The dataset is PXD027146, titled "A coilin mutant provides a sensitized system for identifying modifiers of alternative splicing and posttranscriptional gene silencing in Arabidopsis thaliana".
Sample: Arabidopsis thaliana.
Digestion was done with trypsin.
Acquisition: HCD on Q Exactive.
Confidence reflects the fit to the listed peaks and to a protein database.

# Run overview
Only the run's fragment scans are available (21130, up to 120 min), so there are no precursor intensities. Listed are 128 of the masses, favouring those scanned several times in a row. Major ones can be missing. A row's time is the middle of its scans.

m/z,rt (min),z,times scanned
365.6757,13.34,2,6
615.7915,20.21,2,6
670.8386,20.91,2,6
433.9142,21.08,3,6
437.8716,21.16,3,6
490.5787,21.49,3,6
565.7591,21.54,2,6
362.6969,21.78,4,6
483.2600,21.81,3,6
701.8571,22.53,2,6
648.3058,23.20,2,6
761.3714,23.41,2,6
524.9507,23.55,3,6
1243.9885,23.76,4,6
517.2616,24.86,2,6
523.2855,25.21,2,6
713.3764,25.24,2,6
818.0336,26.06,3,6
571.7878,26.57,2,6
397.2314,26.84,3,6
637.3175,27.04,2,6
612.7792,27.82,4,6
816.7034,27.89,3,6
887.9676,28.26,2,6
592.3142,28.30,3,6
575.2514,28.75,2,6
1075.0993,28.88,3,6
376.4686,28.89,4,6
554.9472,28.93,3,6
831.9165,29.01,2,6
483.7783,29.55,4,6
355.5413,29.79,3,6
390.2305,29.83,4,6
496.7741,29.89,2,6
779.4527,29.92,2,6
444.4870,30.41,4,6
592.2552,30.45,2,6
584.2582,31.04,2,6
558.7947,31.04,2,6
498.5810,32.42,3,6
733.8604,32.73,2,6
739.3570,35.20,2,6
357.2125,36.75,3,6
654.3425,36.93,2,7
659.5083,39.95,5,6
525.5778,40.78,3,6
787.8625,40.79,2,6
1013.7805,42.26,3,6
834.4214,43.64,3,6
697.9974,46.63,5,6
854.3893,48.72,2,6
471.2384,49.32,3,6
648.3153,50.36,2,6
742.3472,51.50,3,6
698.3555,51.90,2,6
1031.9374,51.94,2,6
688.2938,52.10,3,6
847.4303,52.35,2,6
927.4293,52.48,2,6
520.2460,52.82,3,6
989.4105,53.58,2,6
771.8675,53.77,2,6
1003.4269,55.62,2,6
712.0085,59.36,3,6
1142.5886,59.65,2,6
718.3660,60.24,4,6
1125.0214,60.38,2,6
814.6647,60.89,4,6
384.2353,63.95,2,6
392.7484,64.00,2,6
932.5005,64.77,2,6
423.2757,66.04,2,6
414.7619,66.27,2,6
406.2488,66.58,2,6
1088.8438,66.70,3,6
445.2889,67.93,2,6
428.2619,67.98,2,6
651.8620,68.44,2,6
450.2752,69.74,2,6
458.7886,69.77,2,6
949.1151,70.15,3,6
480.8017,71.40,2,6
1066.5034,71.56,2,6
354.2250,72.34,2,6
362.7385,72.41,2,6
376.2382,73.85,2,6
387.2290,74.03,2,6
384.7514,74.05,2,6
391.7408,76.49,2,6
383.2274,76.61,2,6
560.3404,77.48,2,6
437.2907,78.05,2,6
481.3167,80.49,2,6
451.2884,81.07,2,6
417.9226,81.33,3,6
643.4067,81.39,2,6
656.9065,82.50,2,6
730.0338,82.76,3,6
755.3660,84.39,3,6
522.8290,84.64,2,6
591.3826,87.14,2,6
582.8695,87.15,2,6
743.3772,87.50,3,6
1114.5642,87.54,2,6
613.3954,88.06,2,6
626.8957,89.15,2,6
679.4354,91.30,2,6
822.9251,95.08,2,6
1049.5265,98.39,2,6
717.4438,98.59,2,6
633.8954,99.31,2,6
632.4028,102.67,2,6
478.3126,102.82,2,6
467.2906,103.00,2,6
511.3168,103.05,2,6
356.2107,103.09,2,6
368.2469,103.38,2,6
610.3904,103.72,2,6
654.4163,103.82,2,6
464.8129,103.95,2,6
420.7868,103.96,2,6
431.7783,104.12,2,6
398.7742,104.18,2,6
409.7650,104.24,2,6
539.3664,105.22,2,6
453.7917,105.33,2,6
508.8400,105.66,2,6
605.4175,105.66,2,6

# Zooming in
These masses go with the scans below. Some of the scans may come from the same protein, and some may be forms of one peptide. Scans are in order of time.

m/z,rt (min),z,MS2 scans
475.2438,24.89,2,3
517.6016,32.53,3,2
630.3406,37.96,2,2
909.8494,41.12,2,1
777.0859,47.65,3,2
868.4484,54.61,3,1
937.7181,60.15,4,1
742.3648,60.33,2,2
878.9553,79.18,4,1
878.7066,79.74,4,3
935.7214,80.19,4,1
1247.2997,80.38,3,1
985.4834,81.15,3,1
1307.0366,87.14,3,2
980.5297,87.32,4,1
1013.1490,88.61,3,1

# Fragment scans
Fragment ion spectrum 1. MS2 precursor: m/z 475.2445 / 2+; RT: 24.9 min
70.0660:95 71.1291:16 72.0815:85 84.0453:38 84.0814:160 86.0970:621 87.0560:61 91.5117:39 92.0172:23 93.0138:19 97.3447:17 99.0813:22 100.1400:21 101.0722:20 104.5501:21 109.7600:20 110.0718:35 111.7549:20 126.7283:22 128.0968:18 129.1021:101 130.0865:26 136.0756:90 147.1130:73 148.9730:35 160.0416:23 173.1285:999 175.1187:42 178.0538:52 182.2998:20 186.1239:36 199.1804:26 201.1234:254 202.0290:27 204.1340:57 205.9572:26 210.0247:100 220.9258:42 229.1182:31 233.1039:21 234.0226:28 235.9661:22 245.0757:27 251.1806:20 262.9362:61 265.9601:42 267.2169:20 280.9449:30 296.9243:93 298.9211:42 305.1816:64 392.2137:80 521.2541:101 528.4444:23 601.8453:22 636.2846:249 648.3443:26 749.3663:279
Peaks accounted for: 147.1130: y1, 204.1340: y2, 305.1816: y3, 392.2137: y4, 521.2541: y5, 636.2846: y6, 749.3663: y7, 201.1234: b2, 129.1021: y1-H2O, 130.0865: y1-NH3, 186.1239: y2-H2O, 173.1285: a2, 229.1182: int ID, 245.0757: int DE, 84.0453: immonium E-H2O, 84.0814: immonium K-NH3, 86.0970: immonium L/I
Possible peptides:
  SLIDESTGK [high, 99%]

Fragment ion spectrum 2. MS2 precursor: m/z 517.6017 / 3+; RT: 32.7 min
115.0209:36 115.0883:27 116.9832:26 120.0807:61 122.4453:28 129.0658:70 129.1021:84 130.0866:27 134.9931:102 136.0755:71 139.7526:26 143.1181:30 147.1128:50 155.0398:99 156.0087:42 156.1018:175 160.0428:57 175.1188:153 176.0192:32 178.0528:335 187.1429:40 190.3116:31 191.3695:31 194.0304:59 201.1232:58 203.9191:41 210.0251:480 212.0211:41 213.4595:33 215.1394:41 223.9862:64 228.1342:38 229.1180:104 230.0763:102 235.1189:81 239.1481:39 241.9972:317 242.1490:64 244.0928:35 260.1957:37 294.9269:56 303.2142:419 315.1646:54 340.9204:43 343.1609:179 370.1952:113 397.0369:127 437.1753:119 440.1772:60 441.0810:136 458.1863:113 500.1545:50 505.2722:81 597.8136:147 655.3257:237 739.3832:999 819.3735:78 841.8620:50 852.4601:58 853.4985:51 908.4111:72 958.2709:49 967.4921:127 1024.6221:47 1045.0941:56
Peaks accounted for: 175.1188: y1, 303.2142: y2, 505.2722: y4, 739.3832: y6, 370.1952: y6^2, 852.4601: y7, 967.4921: y8, 597.8136: y11^2, 655.3257: y12^2, 129.0658: b2, 242.1490: b3, 228.1342: int GGL, 230.0763: int DGG, 343.1609: int LDGG, 437.1753: int PHSD
Possible peptides:
  GALDGGLDIPHSDKR [high, 99%]

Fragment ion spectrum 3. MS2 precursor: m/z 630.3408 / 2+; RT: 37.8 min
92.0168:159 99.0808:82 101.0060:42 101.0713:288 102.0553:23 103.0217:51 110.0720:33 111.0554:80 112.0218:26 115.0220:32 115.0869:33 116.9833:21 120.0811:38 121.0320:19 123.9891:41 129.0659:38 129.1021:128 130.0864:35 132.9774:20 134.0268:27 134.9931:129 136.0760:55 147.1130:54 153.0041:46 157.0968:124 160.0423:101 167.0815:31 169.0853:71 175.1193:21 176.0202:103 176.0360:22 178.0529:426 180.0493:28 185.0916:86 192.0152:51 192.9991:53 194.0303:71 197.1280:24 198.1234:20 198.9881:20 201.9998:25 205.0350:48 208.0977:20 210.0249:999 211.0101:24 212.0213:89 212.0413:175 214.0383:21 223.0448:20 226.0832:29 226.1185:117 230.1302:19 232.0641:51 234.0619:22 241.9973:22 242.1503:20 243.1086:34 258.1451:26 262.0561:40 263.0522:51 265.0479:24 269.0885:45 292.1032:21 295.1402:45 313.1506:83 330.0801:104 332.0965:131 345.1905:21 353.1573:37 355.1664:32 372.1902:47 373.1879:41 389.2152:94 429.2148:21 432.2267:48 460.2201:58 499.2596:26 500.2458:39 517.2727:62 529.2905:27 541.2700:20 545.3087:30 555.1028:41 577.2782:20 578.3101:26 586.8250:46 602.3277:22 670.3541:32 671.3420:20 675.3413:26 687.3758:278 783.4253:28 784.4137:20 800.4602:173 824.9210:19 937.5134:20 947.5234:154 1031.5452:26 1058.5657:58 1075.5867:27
Peaks accounted for: 147.1130: y1, 389.2152: y3, 517.2727: y4, 687.3758: y6, 800.4602: y7, 947.5234: y8, 1075.5867: y9, 586.8250: y10^2, 185.0916: b2, 313.1506: b3, 460.2201: b4, 129.1021: y1-H2O, 130.0864: y1-NH3, 258.1451: y2-NH3, 372.1902: y3-NH3, 499.2596: y4-H2O, 500.2458: y4-NH3, 670.3541: y6-NH3, 783.4253: y7-NH3, 1058.5657: y9-NH3, 578.3101: y10-NH3^2, 167.0815: b2-H2O, 295.1402: b3-H2O, 157.0968: a2, 432.2267: a4, 373.1879: int PQF, 101.0713: immonium Q, 120.0811: immonium F
Possible peptides:
  SPQFLGLQNQK [high, 99%]

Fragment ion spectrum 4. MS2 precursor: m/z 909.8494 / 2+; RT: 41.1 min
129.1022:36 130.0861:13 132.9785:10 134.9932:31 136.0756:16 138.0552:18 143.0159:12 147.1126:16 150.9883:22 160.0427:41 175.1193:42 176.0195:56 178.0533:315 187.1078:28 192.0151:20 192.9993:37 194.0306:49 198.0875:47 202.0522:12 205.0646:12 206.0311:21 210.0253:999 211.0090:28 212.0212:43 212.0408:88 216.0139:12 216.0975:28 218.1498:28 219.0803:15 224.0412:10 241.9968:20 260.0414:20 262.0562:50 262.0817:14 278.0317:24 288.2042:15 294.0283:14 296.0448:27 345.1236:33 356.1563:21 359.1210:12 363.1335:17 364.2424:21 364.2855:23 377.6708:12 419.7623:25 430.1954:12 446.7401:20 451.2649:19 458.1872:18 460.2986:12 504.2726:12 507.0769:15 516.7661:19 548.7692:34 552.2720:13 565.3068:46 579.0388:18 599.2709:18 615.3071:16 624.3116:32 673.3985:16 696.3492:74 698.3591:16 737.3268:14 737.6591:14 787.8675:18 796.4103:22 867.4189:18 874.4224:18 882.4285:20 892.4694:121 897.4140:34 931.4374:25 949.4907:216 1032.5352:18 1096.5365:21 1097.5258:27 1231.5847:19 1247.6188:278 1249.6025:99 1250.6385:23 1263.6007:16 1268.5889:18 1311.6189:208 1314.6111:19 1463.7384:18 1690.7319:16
Peaks accounted for: no ion series assigned
Possible peptides: none found

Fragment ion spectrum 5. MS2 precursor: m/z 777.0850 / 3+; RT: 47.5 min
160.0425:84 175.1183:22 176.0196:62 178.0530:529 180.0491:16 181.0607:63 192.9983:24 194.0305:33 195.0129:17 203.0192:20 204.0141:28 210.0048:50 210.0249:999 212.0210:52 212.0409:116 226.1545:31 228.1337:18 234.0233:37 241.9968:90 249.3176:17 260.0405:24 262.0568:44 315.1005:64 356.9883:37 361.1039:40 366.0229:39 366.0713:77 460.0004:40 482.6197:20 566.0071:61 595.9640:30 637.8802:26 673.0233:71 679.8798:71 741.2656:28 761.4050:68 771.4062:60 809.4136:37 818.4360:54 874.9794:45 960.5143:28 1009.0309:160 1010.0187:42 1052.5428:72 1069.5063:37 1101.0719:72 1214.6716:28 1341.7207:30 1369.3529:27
Peaks accounted for: 175.1183: y1, 679.8798: y12^2, 761.4050: y13^2, 818.4360: y14^2, 874.9794: y15^2, 960.5143: y17^2, 1009.0309: y18^2, 673.0233: y18^3, 1052.5428: y19^2, 1101.0719: y20^2, 226.1545: b2, 1341.7207: y12-NH3, 809.4136: y14-H2O^2, 771.4062: prec-NH3^3
Possible peptides:
  KPSPGNLNYPSITAVFPTNRR [fairly high, 90%]

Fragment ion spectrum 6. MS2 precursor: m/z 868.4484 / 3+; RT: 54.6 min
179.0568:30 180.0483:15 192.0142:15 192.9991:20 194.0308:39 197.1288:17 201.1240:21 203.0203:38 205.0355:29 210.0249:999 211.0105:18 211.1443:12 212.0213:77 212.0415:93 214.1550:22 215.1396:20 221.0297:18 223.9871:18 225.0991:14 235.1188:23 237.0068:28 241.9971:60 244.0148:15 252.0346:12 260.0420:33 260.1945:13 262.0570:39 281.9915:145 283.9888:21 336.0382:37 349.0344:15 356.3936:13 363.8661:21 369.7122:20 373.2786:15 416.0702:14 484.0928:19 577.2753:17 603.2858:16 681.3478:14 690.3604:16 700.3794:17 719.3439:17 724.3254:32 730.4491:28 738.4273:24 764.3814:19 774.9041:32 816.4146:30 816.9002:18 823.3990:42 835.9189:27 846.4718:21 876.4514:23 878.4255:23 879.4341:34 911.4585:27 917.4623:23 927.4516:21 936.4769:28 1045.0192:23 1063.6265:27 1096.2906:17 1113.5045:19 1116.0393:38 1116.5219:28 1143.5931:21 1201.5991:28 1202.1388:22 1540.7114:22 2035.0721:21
Peaks accounted for: 260.1945: y2, 373.2786: y3, 730.4491: y8, 1063.6265: y11, 835.9189: y17^2, 879.4341: y18^2, 846.4718: b7, 1540.7114: b14, 1116.0393: b22^2, 927.4516: y19-NH3^2, 603.2858: b5-NH3
Possible peptides:
  KTEFNILSGTSMAC[Carbamidomethyl]PHVSGAAALLK [fairly high, 90%]

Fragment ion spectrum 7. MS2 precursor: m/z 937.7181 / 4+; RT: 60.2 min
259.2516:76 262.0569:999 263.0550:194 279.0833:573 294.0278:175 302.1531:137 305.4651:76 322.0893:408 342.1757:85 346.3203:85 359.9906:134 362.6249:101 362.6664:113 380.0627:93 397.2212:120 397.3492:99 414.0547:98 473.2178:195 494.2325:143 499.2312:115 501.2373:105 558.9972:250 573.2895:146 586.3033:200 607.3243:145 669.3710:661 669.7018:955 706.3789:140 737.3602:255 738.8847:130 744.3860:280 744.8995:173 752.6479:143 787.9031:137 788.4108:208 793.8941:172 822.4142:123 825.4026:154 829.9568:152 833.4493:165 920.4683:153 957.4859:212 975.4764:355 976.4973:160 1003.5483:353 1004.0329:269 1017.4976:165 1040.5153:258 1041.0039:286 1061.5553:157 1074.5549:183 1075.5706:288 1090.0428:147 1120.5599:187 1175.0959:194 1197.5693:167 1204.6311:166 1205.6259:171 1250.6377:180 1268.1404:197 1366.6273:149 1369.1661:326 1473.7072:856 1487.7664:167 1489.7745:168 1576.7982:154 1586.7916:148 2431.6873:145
Peaks accounted for: 975.4764: y9, 1074.5549: y10, 573.2895: y11^2, 1473.7072: y14, 737.3602: y14^2, 1586.7916: y15, 793.8941: y15^2, 1040.5153: y20^2, 1090.0428: y21^2, 1175.0959: y23^2, 1268.1404: y25^2, 342.1757: b5, 473.2178: b6, 586.3033: b7, 957.4859: y9-H2O, 302.1531: int GMI, 499.2312: int PAC[Carbamidomethyl]AV
Possible peptides:
  AGGVGMILANGASNGEGLVGDAHLIPAC[Carbamidomethyl]AVGSNEGDRIK [fairly high, 90%]

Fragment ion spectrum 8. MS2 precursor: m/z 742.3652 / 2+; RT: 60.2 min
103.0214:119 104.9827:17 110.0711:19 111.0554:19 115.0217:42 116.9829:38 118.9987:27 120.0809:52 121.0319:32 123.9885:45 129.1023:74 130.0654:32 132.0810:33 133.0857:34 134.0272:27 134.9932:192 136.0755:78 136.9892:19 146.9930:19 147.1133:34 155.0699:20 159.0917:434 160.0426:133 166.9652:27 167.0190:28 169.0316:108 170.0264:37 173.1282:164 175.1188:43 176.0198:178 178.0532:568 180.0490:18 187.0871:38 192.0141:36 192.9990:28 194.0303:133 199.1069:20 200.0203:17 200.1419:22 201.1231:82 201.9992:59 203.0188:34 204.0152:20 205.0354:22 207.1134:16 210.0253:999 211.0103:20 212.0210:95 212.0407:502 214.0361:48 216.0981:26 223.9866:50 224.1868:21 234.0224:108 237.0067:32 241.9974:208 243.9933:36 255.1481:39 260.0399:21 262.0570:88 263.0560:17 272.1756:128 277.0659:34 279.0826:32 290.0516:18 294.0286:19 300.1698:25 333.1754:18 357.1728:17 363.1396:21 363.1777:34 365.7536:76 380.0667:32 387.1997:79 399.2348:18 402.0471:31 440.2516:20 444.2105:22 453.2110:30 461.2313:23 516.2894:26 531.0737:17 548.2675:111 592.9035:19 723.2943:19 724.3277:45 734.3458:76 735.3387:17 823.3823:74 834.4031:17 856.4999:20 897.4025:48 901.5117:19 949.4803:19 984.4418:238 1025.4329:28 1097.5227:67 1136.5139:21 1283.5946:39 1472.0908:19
Peaks accounted for: 147.1133: y1, 333.1754: y3, 461.2313: y4, 548.2675: y5, 734.3458: y6, 897.4025: y7, 984.4418: y8, 1097.5227: y9, 1283.5946: y10, 201.1231: b2, 387.1997: b3, 129.1023: y1-H2O, 444.2105: y4-NH3, 173.1282: a2, 136.0755: immonium Y, 159.0917: immonium W
Possible peptides:
  SIWISYWSQADK [high, 99%]

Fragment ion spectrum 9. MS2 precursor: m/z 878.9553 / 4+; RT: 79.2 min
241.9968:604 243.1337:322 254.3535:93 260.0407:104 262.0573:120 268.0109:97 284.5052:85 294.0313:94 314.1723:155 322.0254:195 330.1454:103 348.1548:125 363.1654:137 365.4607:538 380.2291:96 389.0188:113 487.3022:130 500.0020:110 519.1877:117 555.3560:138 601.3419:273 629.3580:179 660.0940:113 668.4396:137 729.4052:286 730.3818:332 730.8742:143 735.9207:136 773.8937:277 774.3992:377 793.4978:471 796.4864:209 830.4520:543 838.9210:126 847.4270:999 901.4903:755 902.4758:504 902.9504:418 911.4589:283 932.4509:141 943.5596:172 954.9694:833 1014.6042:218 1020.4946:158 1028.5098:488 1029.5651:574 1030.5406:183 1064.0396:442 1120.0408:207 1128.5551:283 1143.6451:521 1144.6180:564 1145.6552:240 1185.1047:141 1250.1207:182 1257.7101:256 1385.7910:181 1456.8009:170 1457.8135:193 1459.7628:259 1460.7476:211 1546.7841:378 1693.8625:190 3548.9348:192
Peaks accounted for: 487.3022: y4, 601.3419: y5, 729.4052: y6, 830.4520: y7, 901.4903: y8, 1029.5651: y9, 1144.6180: y10, 1257.7101: y11, 629.3580: y11^2, 1459.7628: y13, 730.3818: y13^2, 1546.7841: y14, 773.8937: y14^2, 1693.8625: y15, 847.4270: y15^2, 911.4589: y16^2, 954.9694: y17^2, 1028.5098: y18^2, 1064.0396: y19^2, 1128.5551: y20^2, 1185.1047: y21^2, 668.4396: b6, 796.4864: b7, 943.5596: b8, 1014.6042: b9, 1143.6451: b10, 1385.7910: b12, 1456.8009: b13, 838.9210: y15-NH3^2, 902.4758: y16-H2O^2, 902.9504: y16-NH3^2, 1120.0408: y20-NH3^2, 243.1337: int LE, 314.1723: int ELA, 330.1454: int FAE-H2O, 348.1548: int FAE, 363.1654: int FSQ, 774.3992: y14^2 isotope, 1457.8135: b13 isotope
Possible peptides:
  LKLELAQFAELEAFSQFSSDLDKATQNQLAR picked at isotope +1 [fairly high, 90%]

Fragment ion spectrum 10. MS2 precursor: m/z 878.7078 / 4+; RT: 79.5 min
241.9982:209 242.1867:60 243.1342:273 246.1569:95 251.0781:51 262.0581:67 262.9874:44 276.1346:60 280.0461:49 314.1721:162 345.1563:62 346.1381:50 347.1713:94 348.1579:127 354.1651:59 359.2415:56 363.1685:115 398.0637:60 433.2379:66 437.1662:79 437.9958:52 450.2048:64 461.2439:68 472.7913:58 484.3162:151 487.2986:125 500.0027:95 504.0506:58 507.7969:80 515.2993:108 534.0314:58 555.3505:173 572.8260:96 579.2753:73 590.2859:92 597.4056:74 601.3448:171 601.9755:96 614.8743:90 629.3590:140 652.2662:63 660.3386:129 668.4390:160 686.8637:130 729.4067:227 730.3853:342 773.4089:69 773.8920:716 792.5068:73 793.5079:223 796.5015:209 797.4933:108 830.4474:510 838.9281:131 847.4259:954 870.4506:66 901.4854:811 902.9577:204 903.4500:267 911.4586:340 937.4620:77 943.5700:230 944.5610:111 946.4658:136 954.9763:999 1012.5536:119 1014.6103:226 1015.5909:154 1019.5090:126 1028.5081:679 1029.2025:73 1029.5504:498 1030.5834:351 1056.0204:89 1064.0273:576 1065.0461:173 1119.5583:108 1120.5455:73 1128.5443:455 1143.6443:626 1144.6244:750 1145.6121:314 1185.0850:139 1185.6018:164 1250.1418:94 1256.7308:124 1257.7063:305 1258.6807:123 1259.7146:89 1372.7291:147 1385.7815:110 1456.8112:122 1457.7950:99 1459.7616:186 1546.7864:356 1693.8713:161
Peaks accounted for: 246.1569: y2, 359.2415: y3, 487.2986: y4, 601.3448: y5, 729.4067: y6, 830.4474: y7, 901.4854: y8, 515.2993: y9^2, 1144.6244: y10, 1257.7063: y11, 629.3590: y11^2, 1372.7291: y12, 686.8637: y12^2, 1459.7616: y13, 730.3853: y13^2, 1546.7864: y14, 773.8920: y14^2, 1693.8713: y15, 847.4259: y15^2, 911.4586: y16^2, 954.9763: y17^2, 1028.5081: y18^2, 1064.0273: y19^2, 1128.5443: y20^2, 1185.0850: y21^2, 242.1867: b2, 484.3162: b4, 597.4056: b5, 668.4390: b6, 796.5015: b7, 943.5700: b8, 1014.6103: b9, 507.7969: b9^2, 1143.6443: b10, 1256.7308: b11, 1385.7815: b12, 1456.8112: b13, 1012.5536: y9-NH3, 838.9281: y15-NH3^2, 902.9577: y16-NH3^2, 946.4658: y17-NH3^2, 1019.5090: y18-H2O^2, 1119.5583: b20-NH3^2, 243.1342: int LE, 276.1346: int QF, 314.1721: int ELA, 345.1563: int FSQ-H2O, 347.1713: int AQF, 348.1579: int FAE, 363.1685: int FSQ, 437.1662: int FSSD, 461.2439: int FAEL
Possible peptides:
  LKLELAQFAELEAFSQFSSDLDKATQNQLAR [high, 99%]

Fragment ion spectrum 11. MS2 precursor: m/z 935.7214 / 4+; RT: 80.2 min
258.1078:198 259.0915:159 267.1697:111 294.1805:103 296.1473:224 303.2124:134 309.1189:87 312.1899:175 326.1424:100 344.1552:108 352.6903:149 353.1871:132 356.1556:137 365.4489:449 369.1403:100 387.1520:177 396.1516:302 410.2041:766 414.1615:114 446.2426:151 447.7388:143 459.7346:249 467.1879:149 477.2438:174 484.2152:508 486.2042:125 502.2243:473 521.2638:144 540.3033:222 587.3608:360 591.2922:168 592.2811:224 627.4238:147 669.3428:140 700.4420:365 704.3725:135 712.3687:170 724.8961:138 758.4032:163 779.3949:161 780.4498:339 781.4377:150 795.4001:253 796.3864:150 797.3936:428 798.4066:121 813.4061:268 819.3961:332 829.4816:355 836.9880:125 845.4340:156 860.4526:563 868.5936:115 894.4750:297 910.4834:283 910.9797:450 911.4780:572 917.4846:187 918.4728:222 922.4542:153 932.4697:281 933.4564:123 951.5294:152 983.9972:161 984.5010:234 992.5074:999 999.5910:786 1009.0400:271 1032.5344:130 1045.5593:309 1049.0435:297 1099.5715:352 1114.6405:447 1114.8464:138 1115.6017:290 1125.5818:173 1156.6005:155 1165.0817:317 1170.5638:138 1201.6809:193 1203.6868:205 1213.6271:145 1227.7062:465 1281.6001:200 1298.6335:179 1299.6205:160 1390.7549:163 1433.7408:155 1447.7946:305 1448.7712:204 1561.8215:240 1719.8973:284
Peaks accounted for: 303.2124: y2, 587.3608: y5, 294.1805: y5^2, 700.4420: y6, 829.4816: y7, 999.5910: y9, 1114.6405: y10, 1227.7062: y11, 1390.7549: y12, 1447.7946: y13, 1561.8215: y14, 1719.8973: y16, 860.4526: y16^2, 910.9797: y17^2, 992.5074: y18^2, 1049.0435: y19^2, 1099.5715: y20^2, 1165.0817: y21^2, 344.1552: b3, 502.2243: b5, 712.3687: b7, 813.4061: b8, 1170.5638: b11, 1298.6335: b12, 983.9972: y18-NH3^2, 1156.6005: y21-NH3^2, 326.1424: b3-H2O, 414.1615: b4-NH3, 484.2152: b5-H2O, 795.4001: b8-H2O, 796.3864: b8-NH3, 894.4750: b9-H2O, 1281.6001: b12-NH3, 258.1078: int EQ, 259.0915: int EE, 312.1899: int PLT, 369.1403: int EEQ-H2O, 387.1520: int EEQ, 540.3033: int PLTVE, 669.3428: int PLTVEE, 911.4780: y17^2 isotope, 984.5010: y18-NH3^2 isotope
Possible peptides:
  QSQSAPLTVEEQIMTIYTGTNGYLDGLEIGQVRK [fairly high, 90%]

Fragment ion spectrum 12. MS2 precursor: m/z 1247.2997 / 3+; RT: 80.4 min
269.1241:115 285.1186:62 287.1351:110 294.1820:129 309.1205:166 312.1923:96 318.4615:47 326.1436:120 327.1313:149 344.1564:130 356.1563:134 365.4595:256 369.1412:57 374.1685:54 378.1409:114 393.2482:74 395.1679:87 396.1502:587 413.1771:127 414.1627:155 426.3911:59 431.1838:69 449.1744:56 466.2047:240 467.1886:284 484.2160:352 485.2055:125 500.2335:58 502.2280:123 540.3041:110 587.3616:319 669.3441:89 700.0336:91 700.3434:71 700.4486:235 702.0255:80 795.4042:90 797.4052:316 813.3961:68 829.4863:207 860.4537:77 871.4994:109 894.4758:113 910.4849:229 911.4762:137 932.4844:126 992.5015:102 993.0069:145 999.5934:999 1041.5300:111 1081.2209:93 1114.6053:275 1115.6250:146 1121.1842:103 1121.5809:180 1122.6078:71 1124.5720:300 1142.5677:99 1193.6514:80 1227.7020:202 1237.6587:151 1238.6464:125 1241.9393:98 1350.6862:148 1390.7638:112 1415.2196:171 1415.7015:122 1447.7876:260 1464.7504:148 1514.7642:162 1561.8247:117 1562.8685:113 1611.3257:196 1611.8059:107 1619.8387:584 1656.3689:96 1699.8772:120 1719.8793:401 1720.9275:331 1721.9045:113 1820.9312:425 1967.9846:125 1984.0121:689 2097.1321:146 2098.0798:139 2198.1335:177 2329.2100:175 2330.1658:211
The same neutral mass as scan 11, in a different charge state and at about the same time. Shared peaks include that scan's y9, y11, y12, y13, y14, y16, y16^2 and y18^2.
Peaks accounted for: 587.3616: y5, 294.1820: y5^2, 700.4486: y6, 829.4863: y7, 999.5934: y9, 1114.6053: y10, 1227.7020: y11, 1390.7638: y12, 1447.7876: y13, 1561.8247: y14, 1719.8793: y16, 860.4537: y16^2, 1820.9312: y17, 1984.0121: y18, 992.5015: y18^2, 2097.1321: y19, 2198.1335: y20, 2329.2100: y21, 1514.7642: y27^2, 1619.8387: y29^2, 344.1564: b3, 431.1838: b4, 502.2280: b5, 813.3961: b8, 1041.5300: b10, 1611.3257: y29-NH3^2, 326.1436: b3-H2O, 327.1313: b3-NH3, 413.1771: b4-H2O, 414.1627: b4-NH3, 484.2160: b5-H2O, 485.2055: b5-NH3, 795.4042: b8-H2O, 894.4758: b9-H2O, 269.1241: int QSA-H2O, 287.1351: int QSA, 312.1923: int PLT, 374.1685: int SQSA, 500.2335: int EEQI, 540.3041: int PLTVE, 669.3441: int PLTVEE, 993.0069: y18^2 isotope
Possible peptides:
  QSQSAPLTVEEQIMTIYTGTNGYLDGLEIGQVRK [high, 99%]

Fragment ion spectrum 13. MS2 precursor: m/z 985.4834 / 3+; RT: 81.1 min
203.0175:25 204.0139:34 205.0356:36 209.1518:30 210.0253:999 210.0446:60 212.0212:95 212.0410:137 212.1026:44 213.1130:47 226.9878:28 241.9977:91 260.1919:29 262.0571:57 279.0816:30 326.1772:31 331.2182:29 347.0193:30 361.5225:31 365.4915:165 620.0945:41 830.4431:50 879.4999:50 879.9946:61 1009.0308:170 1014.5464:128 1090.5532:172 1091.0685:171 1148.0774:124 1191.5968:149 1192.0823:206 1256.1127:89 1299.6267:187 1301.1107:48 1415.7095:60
Peaks accounted for: 331.2182: y2, 1014.5464: y8, 879.4999: y15^2, 1009.0308: y18^2, 1090.5532: y19^2, 1148.0774: y20^2, 1191.5968: y21^2, 1256.1127: y22^2, 1299.6267: y23^2, 1415.7095: y12-NH3, 879.9946: y15^2 isotope
Possible peptides:
  GLWSESDYGSDVIIGVFDTGIWPERR [fairly high, 90%]

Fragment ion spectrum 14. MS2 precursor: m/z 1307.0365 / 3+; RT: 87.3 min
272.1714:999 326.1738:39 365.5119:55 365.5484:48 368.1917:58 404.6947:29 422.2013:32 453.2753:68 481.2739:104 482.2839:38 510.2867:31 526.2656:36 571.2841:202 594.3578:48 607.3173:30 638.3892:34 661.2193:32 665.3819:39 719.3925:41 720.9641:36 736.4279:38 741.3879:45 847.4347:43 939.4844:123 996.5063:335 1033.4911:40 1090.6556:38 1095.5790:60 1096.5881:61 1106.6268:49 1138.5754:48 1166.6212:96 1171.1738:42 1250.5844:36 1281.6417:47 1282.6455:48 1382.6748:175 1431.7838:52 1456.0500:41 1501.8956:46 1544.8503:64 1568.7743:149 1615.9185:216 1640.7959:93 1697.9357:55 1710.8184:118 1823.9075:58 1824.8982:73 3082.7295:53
Peaks accounted for: 272.1714: y2, 571.2841: y5, 741.3879: y7, 939.4844: y9, 996.5063: y10, 1095.5790: y11, 1166.6212: y12, 1281.6417: y13, 1382.6748: y14, 1568.7743: y15, 1710.8184: y17, 1823.9075: y18, 526.2656: b6, 1106.6268: b11, 1431.7838: b14, 1544.8503: b15, 1615.9185: b16, 422.2013: b5-NH3, 847.4347: b9-H2O, 368.1917: int PGVN, 481.2739: int PGVNI, 594.3578: int PGVNIL, 1096.5881: y11 isotope, 1282.6455: y13 isotope, 1824.8982: y18 isotope
Possible peptides:
  GPNGLSPEILKPDLIAPGVNILAAWTDAVGPTGLPSDPR [fairly high, 90%]

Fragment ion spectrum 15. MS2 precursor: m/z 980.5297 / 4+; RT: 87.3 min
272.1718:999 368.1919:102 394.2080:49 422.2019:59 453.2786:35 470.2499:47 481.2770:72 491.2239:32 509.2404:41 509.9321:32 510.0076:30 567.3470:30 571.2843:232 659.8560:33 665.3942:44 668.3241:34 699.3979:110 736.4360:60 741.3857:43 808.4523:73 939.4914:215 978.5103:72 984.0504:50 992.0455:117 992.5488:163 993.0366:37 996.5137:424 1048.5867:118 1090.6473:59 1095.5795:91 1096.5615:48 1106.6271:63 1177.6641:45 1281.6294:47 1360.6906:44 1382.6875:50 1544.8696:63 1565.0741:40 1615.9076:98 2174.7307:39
Same neutral mass as scan 14, at another charge and at about the same time. Recurring here: scan 14's y2, y5, y7, y9, y10, y11, y13 and y14.
Peaks accounted for: 272.1718: y2, 571.2843: y5, 741.3857: y7, 939.4914: y9, 470.2499: y9^2, 996.5137: y10, 1095.5795: y11, 1281.6294: y13, 1382.6875: y14, 978.5103: b10, 1106.6271: b11, 659.8560: b13^2, 1544.8696: b15, 1615.9076: b16, 808.4523: b16^2, 992.0455: b20^2, 1048.5867: b21^2, 422.2019: b5-NH3, 509.2404: b6-NH3, 368.1919: int PGVN, 481.2770: int PGVNI, 992.5488: b20^2 isotope
Possible peptides:
  GPNGLSPEILKPDLIAPGVNILAAWTDAVGPTGLPSDPR [fairly high, 90%]

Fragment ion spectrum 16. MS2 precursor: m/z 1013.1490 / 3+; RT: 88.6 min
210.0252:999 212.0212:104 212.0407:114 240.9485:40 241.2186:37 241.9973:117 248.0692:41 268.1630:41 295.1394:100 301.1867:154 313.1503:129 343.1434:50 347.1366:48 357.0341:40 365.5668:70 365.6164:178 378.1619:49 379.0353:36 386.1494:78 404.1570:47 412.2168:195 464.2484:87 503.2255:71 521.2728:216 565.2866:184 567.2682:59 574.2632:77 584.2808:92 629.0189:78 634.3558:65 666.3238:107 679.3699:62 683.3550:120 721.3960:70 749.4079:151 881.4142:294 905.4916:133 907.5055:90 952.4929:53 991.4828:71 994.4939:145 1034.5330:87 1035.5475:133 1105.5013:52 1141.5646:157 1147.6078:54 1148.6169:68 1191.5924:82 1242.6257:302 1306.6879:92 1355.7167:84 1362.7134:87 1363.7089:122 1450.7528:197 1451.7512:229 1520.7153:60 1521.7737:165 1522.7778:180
Peaks accounted for: 301.1867: y3, 464.2484: y4, 521.2728: y5, 634.3558: y6, 721.3960: y7, 881.4142: y8, 994.4939: y9, 1141.5646: y10, 1242.6257: y11, 1355.7167: y12, 584.2808: b6, 683.3550: b7, 567.2682: b6-NH3, 666.3238: b7-NH3, 268.1630: int PGL, 343.1434: int MNP
Possible peptides:
  AMNPGLVYDITNDDYITFLC[Carbamidomethyl]SIGYGPK [fairly high, 90%]
Probable co-eluting peptide: MGSAGVASSSSDVAISALREK, 2+, precursor 1012.01. Ions: 347.1366: b4, 404.1570: b5, 503.2255: b6, 574.2632: b7, 1362.7134: y13

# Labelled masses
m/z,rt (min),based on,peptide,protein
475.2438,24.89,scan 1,SLIDESTGK,SBT1.6
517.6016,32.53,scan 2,GALDGGLDIPHSDKR,RPL5A (or a close relative)
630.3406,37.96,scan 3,SPQFLGLQNQK,SBT1.6
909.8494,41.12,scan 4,not assigned,-
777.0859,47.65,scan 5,KPSPGNLNYPSITAVFPTNRR,SBT1.6
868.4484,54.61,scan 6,KTEFNILSGTSMAC[Carbamidomethyl]PHVSGAAALLK,SBT1.6
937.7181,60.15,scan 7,AGGVGMILANGASNGEGLVGDAHLIPAC[Carbamidomethyl]AVGSNEGDRIK,SBT1.6
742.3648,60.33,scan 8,SIWISYWSQADK,CAT2 (or a close relative)
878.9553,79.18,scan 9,LKLELAQFAELEAFSQFSSDLDKATQNQLAR picked at isotope +1,atpA
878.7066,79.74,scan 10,LKLELAQFAELEAFSQFSSDLDKATQNQLAR,atpA
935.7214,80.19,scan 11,QSQSAPLTVEEQIMTIYTGTNGYLDGLEIGQVRK,atpA
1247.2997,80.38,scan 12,QSQSAPLTVEEQIMTIYTGTNGYLDGLEIGQVRK,atpA
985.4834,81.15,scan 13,GLWSESDYGSDVIIGVFDTGIWPERR,SBT1.6
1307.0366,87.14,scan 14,GPNGLSPEILKPDLIAPGVNILAAWTDAVGPTGLPSDPR,SBT1.6
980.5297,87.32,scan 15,GPNGLSPEILKPDLIAPGVNILAAWTDAVGPTGLPSDPR,SBT1.6
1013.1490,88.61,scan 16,AMNPGLVYDITNDDYITFLC[Carbamidomethyl]SIGYGPK,SBT1.6

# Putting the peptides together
- Scans 1, 3, 5, 6, 7, 13, 14, 15 and 16: 8 peptides of Subtilisin-like protease SBT1.6 (SBT1.6, O49607). These scans cover residues 103-139, 416-454, 489-552, 580-588, 605-631 and 648-668 of its 764 residues.
- Scans 9, 10, 11 and 12: 2 peptides of ATP synthase subunit alpha, chloroplastic (atpA, P56757). These scans cover residues 383-413 and 423-456 of its 507 residues.